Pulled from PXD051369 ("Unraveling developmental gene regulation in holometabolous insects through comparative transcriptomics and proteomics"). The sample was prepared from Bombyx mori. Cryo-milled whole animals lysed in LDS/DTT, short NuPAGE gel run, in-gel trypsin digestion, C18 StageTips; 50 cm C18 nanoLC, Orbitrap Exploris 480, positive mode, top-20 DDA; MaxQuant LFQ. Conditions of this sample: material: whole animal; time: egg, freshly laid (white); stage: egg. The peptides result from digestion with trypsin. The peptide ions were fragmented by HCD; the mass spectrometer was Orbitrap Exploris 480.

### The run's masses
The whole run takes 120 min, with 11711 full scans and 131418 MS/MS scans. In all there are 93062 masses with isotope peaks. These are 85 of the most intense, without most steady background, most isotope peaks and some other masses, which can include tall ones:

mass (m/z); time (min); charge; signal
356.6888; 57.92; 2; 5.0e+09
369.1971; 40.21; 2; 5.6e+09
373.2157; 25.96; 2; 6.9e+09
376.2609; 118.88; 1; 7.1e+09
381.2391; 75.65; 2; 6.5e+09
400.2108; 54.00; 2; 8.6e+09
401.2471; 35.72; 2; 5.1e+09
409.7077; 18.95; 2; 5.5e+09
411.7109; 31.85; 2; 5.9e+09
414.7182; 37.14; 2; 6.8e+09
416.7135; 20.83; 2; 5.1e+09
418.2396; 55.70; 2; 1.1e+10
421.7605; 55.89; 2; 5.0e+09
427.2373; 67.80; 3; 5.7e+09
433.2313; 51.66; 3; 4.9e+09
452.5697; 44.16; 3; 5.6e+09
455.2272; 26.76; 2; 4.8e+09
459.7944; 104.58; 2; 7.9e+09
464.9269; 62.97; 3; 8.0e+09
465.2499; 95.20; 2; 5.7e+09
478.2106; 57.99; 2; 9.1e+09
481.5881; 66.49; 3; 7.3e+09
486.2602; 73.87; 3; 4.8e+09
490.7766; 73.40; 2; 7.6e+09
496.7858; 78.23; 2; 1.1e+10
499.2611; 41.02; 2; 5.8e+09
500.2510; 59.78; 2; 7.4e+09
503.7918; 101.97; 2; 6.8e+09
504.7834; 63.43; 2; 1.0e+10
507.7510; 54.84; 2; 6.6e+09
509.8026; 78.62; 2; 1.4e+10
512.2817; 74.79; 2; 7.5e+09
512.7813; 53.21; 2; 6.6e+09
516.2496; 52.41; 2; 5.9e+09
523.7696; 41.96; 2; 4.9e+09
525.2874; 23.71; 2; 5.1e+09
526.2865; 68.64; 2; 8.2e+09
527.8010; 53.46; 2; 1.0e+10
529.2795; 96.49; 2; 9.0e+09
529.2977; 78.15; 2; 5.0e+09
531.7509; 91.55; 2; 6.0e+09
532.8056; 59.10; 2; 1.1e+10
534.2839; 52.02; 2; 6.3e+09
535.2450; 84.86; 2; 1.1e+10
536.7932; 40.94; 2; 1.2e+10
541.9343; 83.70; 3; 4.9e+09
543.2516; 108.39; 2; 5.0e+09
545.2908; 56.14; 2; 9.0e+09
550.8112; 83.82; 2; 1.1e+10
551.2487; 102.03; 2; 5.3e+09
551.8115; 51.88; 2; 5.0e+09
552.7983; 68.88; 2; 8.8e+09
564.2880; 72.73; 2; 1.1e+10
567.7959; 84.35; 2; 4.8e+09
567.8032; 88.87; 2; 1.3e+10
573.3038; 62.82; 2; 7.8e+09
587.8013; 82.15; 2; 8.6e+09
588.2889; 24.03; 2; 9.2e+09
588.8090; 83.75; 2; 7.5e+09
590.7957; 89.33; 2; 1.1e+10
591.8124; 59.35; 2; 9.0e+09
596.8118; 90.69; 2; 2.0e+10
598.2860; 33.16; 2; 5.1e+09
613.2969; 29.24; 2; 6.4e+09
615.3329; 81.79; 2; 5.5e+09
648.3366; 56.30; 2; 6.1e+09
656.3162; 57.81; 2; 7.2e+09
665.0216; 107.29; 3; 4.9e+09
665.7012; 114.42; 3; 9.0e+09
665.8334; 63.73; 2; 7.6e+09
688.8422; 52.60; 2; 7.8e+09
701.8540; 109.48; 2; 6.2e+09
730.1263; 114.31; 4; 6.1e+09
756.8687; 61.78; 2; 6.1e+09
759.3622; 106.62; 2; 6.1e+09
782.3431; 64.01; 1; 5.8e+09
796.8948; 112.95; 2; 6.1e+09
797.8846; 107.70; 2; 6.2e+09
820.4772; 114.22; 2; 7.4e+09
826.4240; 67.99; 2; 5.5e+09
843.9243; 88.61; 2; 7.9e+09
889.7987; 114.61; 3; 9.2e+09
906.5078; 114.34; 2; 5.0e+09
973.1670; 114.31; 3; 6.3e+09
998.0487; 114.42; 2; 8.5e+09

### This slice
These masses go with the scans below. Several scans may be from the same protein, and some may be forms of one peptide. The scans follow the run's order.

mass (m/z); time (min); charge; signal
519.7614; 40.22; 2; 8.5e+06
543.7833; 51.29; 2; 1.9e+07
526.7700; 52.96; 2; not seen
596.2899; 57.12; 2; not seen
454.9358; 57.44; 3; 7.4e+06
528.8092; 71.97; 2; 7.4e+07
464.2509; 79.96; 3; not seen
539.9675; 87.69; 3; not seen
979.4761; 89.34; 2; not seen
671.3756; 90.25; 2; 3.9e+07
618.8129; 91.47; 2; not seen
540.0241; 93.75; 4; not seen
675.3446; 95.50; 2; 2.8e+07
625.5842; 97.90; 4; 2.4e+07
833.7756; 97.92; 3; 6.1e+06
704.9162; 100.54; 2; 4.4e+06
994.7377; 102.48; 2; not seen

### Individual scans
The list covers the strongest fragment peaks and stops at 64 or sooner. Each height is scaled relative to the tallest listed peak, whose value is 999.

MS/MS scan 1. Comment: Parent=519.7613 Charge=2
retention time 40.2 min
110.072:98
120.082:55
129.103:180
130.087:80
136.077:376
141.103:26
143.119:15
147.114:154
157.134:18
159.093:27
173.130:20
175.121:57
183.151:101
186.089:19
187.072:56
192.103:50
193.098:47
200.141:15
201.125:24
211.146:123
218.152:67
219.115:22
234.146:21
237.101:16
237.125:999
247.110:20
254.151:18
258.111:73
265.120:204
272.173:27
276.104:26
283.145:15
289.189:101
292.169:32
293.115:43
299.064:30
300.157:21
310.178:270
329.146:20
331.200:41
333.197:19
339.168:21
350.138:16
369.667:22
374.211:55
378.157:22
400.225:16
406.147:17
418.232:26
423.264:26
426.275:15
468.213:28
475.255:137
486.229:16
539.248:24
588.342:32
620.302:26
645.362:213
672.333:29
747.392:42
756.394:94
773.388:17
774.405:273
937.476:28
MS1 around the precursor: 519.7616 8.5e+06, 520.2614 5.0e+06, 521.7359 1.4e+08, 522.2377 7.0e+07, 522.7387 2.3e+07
First choice: TYEGIGEAAK
Conf.: 99%
From: Transmembrane trafficking protein (Q1HQA9)
Fragment assignments: 129.103: y1-H2O, 130.087: y1-NH3, 136.077: immonium Y, 147.114: y1, 187.072: int EG, 200.141: y2-H2O, 201.125: y2-NH3, 218.152: y2, 237.125: a2, 247.110: b2-H2O, 258.111: int GEA, 265.120: b2, 289.189: y3, 293.115: int YE, 300.157: int EGI, 329.146: int GEAA, 350.138: int YEG, 400.225: y4-H2O, 418.232: y4, 475.255: y5, 588.342: y6, 645.362: y7, 756.394: y8-H2O, 774.405: y8, 937.476: y9

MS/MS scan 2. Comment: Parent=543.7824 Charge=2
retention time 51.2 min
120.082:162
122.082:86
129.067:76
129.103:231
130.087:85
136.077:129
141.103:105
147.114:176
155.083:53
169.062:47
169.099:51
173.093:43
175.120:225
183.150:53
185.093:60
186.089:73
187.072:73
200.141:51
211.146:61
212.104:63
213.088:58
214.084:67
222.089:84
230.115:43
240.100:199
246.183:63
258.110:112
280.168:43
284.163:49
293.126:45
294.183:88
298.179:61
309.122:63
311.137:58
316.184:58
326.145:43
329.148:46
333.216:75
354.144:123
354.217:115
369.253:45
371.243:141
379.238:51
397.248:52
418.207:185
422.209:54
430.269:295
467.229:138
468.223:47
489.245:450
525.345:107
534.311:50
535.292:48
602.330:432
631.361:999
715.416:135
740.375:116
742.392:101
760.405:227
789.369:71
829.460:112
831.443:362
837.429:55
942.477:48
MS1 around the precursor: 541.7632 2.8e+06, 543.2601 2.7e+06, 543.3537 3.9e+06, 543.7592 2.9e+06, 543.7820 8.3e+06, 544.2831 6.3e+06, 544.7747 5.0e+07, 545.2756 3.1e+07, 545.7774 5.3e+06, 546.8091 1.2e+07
First choice: EGANLLAGGER
Conf.: 99%
From: Aldehyde dehydrogenase domain-containing protein (101740694, A0A8R2APB6)
Fragment assignments: 169.062: b2-H2O, 175.120: y1, 186.089: int AGG, 187.072: b2, 230.115: a3, 240.100: b3-H2O, 258.110: b3, 354.144: b4-H2O, 418.207: y4, 467.229: b5-H2O, 489.245: y5, 602.330: y6, 715.416: y7, 829.460: y8

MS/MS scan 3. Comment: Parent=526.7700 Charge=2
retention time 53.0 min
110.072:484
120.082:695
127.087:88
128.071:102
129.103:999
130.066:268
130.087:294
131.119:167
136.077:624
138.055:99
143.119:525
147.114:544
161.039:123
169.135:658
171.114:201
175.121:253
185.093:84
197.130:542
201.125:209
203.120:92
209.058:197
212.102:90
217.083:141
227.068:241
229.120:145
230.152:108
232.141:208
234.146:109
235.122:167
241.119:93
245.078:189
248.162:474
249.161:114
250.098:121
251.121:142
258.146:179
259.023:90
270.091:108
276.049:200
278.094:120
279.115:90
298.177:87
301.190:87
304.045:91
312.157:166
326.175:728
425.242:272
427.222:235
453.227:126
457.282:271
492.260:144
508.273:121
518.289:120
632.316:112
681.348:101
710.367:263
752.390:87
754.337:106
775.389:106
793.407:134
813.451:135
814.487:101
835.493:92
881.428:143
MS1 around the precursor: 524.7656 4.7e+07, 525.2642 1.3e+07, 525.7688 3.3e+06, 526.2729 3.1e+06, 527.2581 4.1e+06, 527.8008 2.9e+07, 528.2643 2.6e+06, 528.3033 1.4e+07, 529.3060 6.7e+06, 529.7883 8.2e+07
First choice: AVEAYLEEK with an M+1 precursor
Conf.: 80%
From: Aldehyde dehydrogenase domain-containing protein (101740694, A0A8R2APB6), if the peptide is right
Fragment assignments: 129.103: y1-H2O, 130.087: y1-NH3, 136.077: immonium Y, 143.119: a2, 147.114: y1, 171.114: b2, 258.146: y2-H2O, 518.289: y4, 681.348: y5, 752.390: y6, 881.428: y7

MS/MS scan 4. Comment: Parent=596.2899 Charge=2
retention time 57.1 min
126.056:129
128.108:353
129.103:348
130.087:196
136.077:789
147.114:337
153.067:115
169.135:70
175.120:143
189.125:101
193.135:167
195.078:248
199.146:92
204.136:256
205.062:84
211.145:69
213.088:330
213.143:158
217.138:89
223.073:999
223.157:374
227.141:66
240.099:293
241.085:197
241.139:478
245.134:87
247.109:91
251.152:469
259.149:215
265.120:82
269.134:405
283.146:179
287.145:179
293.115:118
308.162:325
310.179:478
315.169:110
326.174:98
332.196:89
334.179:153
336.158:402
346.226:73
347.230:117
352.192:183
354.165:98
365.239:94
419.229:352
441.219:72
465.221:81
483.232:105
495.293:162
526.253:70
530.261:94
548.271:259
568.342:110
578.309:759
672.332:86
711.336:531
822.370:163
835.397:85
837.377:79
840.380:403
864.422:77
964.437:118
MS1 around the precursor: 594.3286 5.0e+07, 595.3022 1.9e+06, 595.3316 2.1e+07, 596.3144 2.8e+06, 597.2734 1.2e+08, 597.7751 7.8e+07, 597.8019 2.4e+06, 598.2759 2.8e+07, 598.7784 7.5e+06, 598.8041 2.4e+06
First choice: YFQQVTDYK
Conf.: 98%
From: SMP-LTD domain-containing protein (A0A8R2M1X2)
Fragment assignments: 129.103: y1-H2O, 130.087: y1-NH3, 136.077: immonium Y, 147.114: y1, 283.146: a2, 310.179: y2, 441.219: y7 2+, 526.253: y4, 864.422: y7-NH3

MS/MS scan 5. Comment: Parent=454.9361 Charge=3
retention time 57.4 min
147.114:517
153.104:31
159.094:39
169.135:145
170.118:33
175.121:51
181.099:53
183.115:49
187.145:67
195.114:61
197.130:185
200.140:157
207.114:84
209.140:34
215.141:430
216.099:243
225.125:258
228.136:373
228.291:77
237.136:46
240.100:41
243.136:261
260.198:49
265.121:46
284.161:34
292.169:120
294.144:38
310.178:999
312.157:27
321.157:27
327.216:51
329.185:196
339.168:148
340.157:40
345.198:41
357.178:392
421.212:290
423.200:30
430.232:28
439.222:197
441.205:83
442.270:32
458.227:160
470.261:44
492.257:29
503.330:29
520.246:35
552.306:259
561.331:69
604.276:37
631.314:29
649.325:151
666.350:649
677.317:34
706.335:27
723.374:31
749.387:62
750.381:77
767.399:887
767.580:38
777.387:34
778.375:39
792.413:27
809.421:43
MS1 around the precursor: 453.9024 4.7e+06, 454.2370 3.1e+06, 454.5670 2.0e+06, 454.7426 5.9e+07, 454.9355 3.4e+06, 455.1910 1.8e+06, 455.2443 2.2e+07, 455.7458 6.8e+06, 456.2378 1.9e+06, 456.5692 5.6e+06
First choice: RGIPHQVSLDIK
Conf.: 90%
From: Transmembrane trafficking protein (Q1HQA9)
Fragment assignments: 147.114: y1, 260.198: y2, 327.216: b3, 345.198: b6 2+, 552.306: b10 2+, 561.331: b5

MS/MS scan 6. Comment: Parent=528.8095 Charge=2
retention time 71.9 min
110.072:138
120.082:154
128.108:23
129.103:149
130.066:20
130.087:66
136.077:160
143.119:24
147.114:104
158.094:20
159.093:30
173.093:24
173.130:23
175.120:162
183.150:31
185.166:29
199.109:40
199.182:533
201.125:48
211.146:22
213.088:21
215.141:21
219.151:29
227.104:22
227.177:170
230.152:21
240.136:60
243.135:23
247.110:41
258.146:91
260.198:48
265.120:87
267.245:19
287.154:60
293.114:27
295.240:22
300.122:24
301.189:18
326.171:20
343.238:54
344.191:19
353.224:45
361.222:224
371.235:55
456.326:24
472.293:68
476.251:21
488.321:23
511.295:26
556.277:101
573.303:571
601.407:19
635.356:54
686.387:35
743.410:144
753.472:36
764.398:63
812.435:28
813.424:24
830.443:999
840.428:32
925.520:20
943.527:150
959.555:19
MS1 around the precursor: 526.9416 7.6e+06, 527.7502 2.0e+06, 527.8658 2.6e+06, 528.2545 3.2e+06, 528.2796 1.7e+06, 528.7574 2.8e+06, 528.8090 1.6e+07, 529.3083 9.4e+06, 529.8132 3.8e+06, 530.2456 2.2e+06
First choice: ILSGIPDSVR
Conf.: 99%
From: Aldehyde dehydrogenase domain-containing protein (101740694, A0A8R2APB6)
Fragment assignments: 158.094: y1-NH3, 173.130: int LS-CO, 175.120: y1, 183.150: int IP-CO, 199.182: a2, 201.125: int LS, 211.146: int IP, 213.088: int PD, 227.177: b2, 240.136: int LSG-H2O, 258.146: int LSG, 287.154: y5 2+, 300.122: int PDS, 326.171: int IPD, 343.238: a4, 344.191: y3-NH3, 353.224: b4-H2O, 361.222: y3, 371.235: b4, 476.251: y4, 556.277: y5-NH3, 573.303: y5, 686.387: y6, 743.410: y7, 812.435: y8-H2O, 830.443: y8, 925.520: y9-H2O, 943.527: y9

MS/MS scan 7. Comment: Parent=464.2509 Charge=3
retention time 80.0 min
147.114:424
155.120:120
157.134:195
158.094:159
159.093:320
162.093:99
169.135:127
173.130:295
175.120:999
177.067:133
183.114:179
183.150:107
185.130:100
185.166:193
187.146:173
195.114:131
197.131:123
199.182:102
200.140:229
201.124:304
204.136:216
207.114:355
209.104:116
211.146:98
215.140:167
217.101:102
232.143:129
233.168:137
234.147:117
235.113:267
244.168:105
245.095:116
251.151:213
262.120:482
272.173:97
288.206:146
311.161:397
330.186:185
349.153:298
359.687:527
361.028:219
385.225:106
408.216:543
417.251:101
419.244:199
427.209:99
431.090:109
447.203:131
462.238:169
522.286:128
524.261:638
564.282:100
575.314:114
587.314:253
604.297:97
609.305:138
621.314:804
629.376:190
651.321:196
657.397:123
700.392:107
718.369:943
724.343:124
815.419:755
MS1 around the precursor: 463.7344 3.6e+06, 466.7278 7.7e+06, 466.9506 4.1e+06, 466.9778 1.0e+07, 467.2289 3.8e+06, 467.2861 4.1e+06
First choice: LSFNLPPPPHDR with an M+1 precursor
Conf.: 99%
From: SMP-LTD domain-containing protein (A0A8R2M1X2)
Fragment assignments: 158.094: y1-NH3, 173.130: a2, 175.120: y1, 183.114: b2-H2O, 183.150: int LP-CO, 195.114: int PP, 201.124: b2, 211.146: int LP, 262.120: int FN, 311.161: y5 2+, 330.186: b3-H2O, 349.153: int SFN, 359.687: y6 2+, 408.216: y7 2+, 427.209: y3, 447.203: int PPHD, 462.238: b4, 524.261: y4, 621.314: y5, 718.369: y6, 815.419: y7

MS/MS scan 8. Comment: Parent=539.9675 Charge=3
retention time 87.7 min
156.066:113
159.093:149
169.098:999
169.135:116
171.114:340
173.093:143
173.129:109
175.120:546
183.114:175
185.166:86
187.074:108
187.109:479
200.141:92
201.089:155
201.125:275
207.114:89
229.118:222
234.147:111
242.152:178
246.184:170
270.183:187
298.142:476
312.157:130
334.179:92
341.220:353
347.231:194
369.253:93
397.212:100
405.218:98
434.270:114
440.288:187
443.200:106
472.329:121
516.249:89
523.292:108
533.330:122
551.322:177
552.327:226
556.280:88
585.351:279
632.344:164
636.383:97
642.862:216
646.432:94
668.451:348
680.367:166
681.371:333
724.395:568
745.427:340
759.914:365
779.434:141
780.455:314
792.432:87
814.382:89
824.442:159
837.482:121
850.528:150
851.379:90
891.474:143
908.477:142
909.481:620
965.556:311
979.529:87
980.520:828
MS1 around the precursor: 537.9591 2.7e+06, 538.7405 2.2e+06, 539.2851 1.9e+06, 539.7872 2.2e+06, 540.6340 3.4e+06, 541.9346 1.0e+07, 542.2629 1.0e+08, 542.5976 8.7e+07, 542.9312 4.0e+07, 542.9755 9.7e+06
First choice: VAYDVMRDPVIIAR
Conf.: 99%
From: SMP-LTD domain-containing protein (A0A8R2M1X2)
Fragment assignments: 171.114: b2, 175.120: y1, 312.157: int DPV, 334.179: b3, 472.329: y4, 585.351: y10 2+, 642.862: y11 2+, 668.451: y6, 724.395: y12 2+, 759.914: y13 2+

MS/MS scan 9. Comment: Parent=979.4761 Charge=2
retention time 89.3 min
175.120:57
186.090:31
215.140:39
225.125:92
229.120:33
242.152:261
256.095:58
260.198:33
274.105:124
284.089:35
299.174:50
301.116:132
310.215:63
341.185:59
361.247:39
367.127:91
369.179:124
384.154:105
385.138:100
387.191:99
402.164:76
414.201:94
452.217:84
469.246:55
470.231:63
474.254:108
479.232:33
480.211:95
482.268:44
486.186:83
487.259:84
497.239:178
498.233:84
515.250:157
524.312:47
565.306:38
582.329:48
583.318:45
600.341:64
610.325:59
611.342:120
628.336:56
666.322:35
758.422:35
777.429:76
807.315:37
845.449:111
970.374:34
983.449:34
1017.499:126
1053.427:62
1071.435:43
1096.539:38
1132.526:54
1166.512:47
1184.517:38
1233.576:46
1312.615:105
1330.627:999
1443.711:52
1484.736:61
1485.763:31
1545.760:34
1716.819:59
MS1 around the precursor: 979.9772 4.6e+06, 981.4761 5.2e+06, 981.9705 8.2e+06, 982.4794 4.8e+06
First choice: IQGDTIPTDGDSFSYTLK
Conf.: 99%
From: Aldehyde dehydrogenase domain-containing protein (101740694, A0A8R2APB6)
Fragment assignments: 186.090: int QG, 215.140: int TI, 225.125: b2-NH3, 242.152: b2, 256.095: int GDT-H2O, 260.198: y2, 274.105: int GDT, 299.174: b3, 301.116: int QGD, 361.247: y3, 387.191: int GDTI, 402.164: int QGDT, 414.201: b4, 486.186: int PTDGD, 497.239: b5-H2O, 515.250: b5, 524.312: y4, 600.341: a6, 610.325: b6-H2O, 611.342: y5, 628.336: b6, 758.422: y6, 845.449: y7, 1017.499: y9, 1132.526: y10, 1233.576: y11, 1312.615: y12-H2O, 1330.627: y12, 1443.711: y13, 1716.819: y16

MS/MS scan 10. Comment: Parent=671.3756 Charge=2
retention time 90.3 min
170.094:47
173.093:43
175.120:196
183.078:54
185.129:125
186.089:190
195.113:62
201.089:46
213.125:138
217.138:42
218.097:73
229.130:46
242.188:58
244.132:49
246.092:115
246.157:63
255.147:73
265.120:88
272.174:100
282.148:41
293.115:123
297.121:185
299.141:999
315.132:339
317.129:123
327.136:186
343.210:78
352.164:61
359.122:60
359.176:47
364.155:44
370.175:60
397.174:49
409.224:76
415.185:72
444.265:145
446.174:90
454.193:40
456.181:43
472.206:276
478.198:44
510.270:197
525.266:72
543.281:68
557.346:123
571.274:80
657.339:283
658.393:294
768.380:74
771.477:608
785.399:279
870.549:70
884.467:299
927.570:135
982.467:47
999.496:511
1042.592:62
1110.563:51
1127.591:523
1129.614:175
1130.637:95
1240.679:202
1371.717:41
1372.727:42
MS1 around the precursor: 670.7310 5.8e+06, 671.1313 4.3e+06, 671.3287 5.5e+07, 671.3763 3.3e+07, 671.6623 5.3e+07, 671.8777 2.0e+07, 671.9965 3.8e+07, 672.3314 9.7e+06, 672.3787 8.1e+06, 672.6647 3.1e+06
First choice: NIDEVINQGLVK
Conf.: 50%
Runners-up: RRMIATAHMVR, 5%
The evidence is split between these peptides.
From: 71 kDa protein (100620062, F6LXF5), if the peptide is right
Fragment assignments (best match): 454.193: b4-H2O, 472.206: b4, 543.281: a5, 571.274: b5, 658.393: y6, 771.477: y7, 870.549: y8

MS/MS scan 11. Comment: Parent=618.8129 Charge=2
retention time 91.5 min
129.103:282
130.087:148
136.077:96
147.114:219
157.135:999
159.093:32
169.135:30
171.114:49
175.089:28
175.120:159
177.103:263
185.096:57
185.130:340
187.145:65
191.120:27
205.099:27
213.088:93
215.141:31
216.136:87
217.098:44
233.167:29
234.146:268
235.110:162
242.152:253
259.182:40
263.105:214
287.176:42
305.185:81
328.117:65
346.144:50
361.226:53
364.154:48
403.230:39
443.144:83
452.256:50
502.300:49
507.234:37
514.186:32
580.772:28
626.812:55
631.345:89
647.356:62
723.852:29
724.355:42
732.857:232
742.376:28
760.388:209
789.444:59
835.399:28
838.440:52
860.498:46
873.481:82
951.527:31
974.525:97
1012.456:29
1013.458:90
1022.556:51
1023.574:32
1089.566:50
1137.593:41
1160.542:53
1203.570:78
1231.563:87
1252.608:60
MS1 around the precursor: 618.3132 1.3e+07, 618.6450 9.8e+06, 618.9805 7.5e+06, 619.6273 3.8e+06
First choice: FDTLEEVIDR
Conf.: 99%
From: Aldehyde dehydrogenase domain-containing protein (101740694, A0A8R2APB6)
Fragment assignments: 175.120: y1, 235.110: a2, 263.105: b2, 346.144: b3-H2O, 364.154: b3, 403.230: y3, 502.300: y4, 631.345: y5, 742.376: y6-H2O, 760.388: y6, 873.481: y7, 974.525: y8, 1089.566: y9
Apparently also in the isolation window: AIGFPDDDAIRTEFASK/3 at m/z 618.31, with 147.114: y1, 185.130: b2, 234.146: y2, 242.152: b3, 305.185: y3, 452.256: y4, 951.527: y8, 1137.593: y10

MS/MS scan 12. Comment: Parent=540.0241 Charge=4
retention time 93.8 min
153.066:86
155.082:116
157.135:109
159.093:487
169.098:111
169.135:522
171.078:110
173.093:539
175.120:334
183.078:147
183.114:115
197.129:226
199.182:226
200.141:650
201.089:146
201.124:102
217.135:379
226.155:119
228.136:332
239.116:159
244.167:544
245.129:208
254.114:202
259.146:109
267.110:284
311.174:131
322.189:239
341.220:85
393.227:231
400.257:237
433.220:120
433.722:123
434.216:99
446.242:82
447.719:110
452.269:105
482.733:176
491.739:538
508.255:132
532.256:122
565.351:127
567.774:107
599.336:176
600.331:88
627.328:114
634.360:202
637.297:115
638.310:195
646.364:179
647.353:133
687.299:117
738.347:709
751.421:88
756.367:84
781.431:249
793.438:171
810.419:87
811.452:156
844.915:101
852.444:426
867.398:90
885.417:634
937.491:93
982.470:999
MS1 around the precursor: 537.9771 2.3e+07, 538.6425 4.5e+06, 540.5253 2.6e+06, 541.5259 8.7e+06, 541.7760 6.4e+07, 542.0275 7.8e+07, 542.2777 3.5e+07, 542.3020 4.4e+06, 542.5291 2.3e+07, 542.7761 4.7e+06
First choice: no peptide assigned

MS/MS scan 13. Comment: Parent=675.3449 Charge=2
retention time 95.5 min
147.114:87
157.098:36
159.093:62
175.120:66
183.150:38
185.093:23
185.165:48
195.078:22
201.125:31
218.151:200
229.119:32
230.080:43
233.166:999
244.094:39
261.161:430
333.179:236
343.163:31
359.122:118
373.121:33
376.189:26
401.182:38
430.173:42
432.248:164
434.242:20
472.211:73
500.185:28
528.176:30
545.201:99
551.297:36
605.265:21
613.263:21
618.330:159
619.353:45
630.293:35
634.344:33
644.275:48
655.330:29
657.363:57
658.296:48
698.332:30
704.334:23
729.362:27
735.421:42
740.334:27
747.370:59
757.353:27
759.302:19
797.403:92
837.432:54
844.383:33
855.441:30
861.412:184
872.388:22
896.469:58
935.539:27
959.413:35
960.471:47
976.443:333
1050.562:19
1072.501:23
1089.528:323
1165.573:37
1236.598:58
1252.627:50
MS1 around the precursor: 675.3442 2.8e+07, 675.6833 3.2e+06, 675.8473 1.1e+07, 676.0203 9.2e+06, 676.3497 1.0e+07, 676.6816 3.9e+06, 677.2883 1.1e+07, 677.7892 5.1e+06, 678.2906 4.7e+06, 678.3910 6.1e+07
First choice: LFIDNEWVDAK
Conf.: 99%
From: Aldehyde dehydrogenase domain-containing protein (101740694, A0A8R2APB6)
Fragment assignments: 147.114: y1, 159.093: immonium W, 201.125: y2-NH3, 218.151: y2, 229.119: int ID, 230.080: int DN, 233.166: a2, 244.094: int NE, 261.161: b2, 333.179: y3, 343.163: int IDN, 359.122: int DNE, 376.189: int FID, 401.182: int WVD, 430.173: int NEW, 432.248: y4, 545.201: int DNEW, 618.330: y5, 729.362: y6-H2O, 747.370: y6, 844.383: y7-NH3, 861.412: y7, 959.413: y8-NH3, 976.443: y8, 1072.501: y9-NH3, 1089.528: y9, 1236.598: y10
Apparently also in the isolation window: IVSM(ox)HALSPIVYM(ox)NYVR/3 at m/z 675.68, with 175.120: y1, 551.297: y4, 655.330: b6, 698.332: y5, 855.441: b8, 960.471: y7

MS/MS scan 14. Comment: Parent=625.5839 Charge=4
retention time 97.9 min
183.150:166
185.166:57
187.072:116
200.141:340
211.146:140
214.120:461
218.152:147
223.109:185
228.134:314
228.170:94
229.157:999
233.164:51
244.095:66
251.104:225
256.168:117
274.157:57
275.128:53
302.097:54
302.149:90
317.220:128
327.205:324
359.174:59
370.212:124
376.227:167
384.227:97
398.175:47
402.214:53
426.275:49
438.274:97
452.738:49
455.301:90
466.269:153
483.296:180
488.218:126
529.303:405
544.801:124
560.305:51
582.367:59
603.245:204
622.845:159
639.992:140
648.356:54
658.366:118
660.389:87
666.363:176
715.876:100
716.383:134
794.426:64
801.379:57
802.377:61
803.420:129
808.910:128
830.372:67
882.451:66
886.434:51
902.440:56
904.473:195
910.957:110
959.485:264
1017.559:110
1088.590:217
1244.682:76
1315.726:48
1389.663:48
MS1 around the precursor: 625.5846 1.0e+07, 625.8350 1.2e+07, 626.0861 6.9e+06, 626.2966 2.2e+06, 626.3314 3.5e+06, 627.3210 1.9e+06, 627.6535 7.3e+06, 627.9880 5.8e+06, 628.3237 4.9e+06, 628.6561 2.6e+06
First choice: GVVNIVPGFGEDAGVALTHHPDVAK
Conf.: 99%
From: Aldehyde dehydrogenase domain-containing protein (101740694, A0A8R2APB6)
Fragment assignments: 187.072: int GE, 200.141: y2-H2O, 214.120: int VN, 218.152: y2, 228.170: a3, 244.095: int DAG, 256.168: b3, 275.128: int HH, 317.220: y3, 327.205: int VNI, 359.174: int PGFG, 370.212: b4, 402.214: y7 2+, 426.275: int VVNI, 452.738: y8 2+, 455.301: a5, 466.269: b5-NH3, 483.296: b5, 488.218: int PGFGE, 529.303: y5, 544.801: y10 2+, 582.367: b6, 603.245: int PGFGED, 622.845: y12 2+, 639.992: y19 3+, 648.356: y6-H2O, 658.366: y13 2+, 666.363: y6, 715.876: y14 2+, 716.383: y14 2+ isotope, 803.420: y7, 808.910: y16 2+, 882.451: y17 2+, 902.440: y18-NH3 2+, 904.473: y8, 910.957: y18 2+, 959.485: y19 2+, 1017.559: y9, 1088.590: y10, 1244.682: y12, 1315.726: y13

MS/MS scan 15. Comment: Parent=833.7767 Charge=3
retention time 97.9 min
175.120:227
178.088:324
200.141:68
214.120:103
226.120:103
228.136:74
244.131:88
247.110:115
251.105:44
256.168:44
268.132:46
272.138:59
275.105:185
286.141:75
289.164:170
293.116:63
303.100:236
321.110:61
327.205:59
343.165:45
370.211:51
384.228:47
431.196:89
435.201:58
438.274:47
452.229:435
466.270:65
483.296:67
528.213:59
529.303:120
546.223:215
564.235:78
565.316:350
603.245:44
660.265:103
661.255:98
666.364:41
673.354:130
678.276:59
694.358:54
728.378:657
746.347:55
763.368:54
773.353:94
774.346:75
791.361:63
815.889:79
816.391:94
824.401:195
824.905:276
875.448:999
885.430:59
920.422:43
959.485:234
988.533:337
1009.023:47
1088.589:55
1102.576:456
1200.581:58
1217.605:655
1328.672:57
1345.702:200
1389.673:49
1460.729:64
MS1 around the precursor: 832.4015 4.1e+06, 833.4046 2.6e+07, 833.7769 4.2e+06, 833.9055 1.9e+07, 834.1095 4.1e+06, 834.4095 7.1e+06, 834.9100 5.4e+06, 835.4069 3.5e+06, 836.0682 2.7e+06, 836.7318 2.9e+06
Same neutral mass as scan 14, at another charge and at about the same time. Shared peaks include that scan's b3, b4, b5, y5, y6, y10 and y19 2+.
First choice: GVVNIVPGFGEDAGVALTHHPDVAK
Conf.: 90%
From: Aldehyde dehydrogenase domain-containing protein (101740694, A0A8R2APB6)
Fragment assignments: 200.141: y2-H2O, 256.168: b3, 370.211: b4, 466.270: b5-NH3, 483.296: b5, 529.303: y5, 666.364: y6, 959.485: y19 2+, 1009.023: y20 2+, 1088.589: y10

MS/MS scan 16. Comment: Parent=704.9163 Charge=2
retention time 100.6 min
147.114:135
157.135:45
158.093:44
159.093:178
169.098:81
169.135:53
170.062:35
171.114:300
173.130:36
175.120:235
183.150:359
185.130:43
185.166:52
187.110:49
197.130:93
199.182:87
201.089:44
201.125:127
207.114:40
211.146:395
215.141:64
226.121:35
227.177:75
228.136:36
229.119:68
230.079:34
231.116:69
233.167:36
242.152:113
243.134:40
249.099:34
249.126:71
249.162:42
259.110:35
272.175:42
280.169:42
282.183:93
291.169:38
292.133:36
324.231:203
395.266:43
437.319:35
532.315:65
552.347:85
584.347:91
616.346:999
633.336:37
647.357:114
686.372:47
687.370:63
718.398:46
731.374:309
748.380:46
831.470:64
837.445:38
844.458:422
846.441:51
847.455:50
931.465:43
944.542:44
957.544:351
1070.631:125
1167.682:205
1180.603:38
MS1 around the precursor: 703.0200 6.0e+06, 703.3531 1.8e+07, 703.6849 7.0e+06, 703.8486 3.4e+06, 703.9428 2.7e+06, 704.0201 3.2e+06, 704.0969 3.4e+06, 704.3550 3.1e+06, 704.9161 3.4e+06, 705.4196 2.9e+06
First choice: VAAPLLLDPASSVR
Conf.: 99%
From: 71 kDa protein (100620062, F6LXF5)
Fragment assignments: 158.093: y1-NH3, 169.098: int AP, 171.114: b2, 175.120: y1, 183.150: int PL-CO, 187.110: int SV, 199.182: int LL-CO, 201.125: int LD-CO, 211.146: int PL, 227.177: int LL, 229.119: int LD, 242.152: b3, 282.183: int APL, 324.231: int PLL, 395.266: int APLL, 437.319: int PLLL, 552.347: int PLLLD, 584.347: y11 2+, 616.346: y6, 731.374: y7, 844.458: y8, 957.544: y9, 1070.631: y10, 1167.682: y11

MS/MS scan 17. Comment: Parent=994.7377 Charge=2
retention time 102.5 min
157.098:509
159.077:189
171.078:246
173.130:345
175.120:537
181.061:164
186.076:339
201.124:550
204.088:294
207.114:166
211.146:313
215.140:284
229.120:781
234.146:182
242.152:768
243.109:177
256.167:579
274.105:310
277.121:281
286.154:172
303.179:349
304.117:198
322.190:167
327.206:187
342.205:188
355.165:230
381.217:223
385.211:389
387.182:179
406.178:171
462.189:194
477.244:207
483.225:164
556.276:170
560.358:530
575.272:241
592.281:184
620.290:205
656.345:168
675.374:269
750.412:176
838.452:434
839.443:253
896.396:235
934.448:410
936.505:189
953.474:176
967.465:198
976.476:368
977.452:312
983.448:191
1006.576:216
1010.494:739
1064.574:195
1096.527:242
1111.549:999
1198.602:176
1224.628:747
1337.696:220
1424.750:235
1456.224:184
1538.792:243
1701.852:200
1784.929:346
First choice: no reliable match

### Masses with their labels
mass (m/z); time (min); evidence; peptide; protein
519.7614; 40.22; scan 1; TYEGIGEAAK; Transmembrane trafficking protein (Q1HQA9)
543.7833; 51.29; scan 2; EGANLLAGGER; Aldehyde dehydrogenase domain-containing protein (A0A8R2APB6)
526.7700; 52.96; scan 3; AVEAYLEEK with an M+1 precursor (uncertain); Aldehyde dehydrogenase domain-containing protein (A0A8R2APB6), if the peptide is right
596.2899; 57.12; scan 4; YFQQVTDYK; SMP-LTD domain-containing protein (A0A8R2M1X2)
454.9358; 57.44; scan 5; RGIPHQVSLDIK; Transmembrane trafficking protein (Q1HQA9)
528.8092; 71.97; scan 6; ILSGIPDSVR; Aldehyde dehydrogenase domain-containing protein (A0A8R2APB6)
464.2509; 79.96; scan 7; LSFNLPPPPHDR with an M+1 precursor; SMP-LTD domain-containing protein (A0A8R2M1X2)
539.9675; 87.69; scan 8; VAYDVMRDPVIIAR; SMP-LTD domain-containing protein (A0A8R2M1X2)
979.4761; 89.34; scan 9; IQGDTIPTDGDSFSYTLK; Aldehyde dehydrogenase domain-containing protein (A0A8R2APB6)
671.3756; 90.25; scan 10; NIDEVINQGLVK (only a guess); 71 kDa protein (F6LXF5), if the peptide is right
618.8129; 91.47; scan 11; FDTLEEVIDR; Aldehyde dehydrogenase domain-containing protein (A0A8R2APB6)
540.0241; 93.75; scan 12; not assigned; -
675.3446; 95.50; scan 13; LFIDNEWVDAK; Aldehyde dehydrogenase domain-containing protein (A0A8R2APB6)
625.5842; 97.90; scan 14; GVVNIVPGFGEDAGVALTHHPDVAK; Aldehyde dehydrogenase domain-containing protein (A0A8R2APB6)
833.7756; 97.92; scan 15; GVVNIVPGFGEDAGVALTHHPDVAK; Aldehyde dehydrogenase domain-containing protein (A0A8R2APB6)
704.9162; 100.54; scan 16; VAAPLLLDPASSVR; 71 kDa protein (F6LXF5)
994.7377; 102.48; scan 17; not assigned; -

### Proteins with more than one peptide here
- Scans 1 and 5: 2 peptides of Transmembrane trafficking protein (Q1HQA9). These scans cover residues 102-113 and 120-129 of its 205 residues.
- Scans 2, 6, 9, 11, 13, 14 and 15: 6 peptides of Aldehyde dehydrogenase domain-containing protein (101740694, A0A8R2APB6). These scans cover residues 10-20, 108-117, 126-143, 203-227, 350-360 and 397-406 of its 486 residues. Scan 3 may belong here too.
- Scans 4, 7 and 8: 3 peptides of SMP-LTD domain-containing protein (A0A8R2M1X2). These scans cover residues 807-820, 996-1004 and 1031-1042 of its 1108 residues.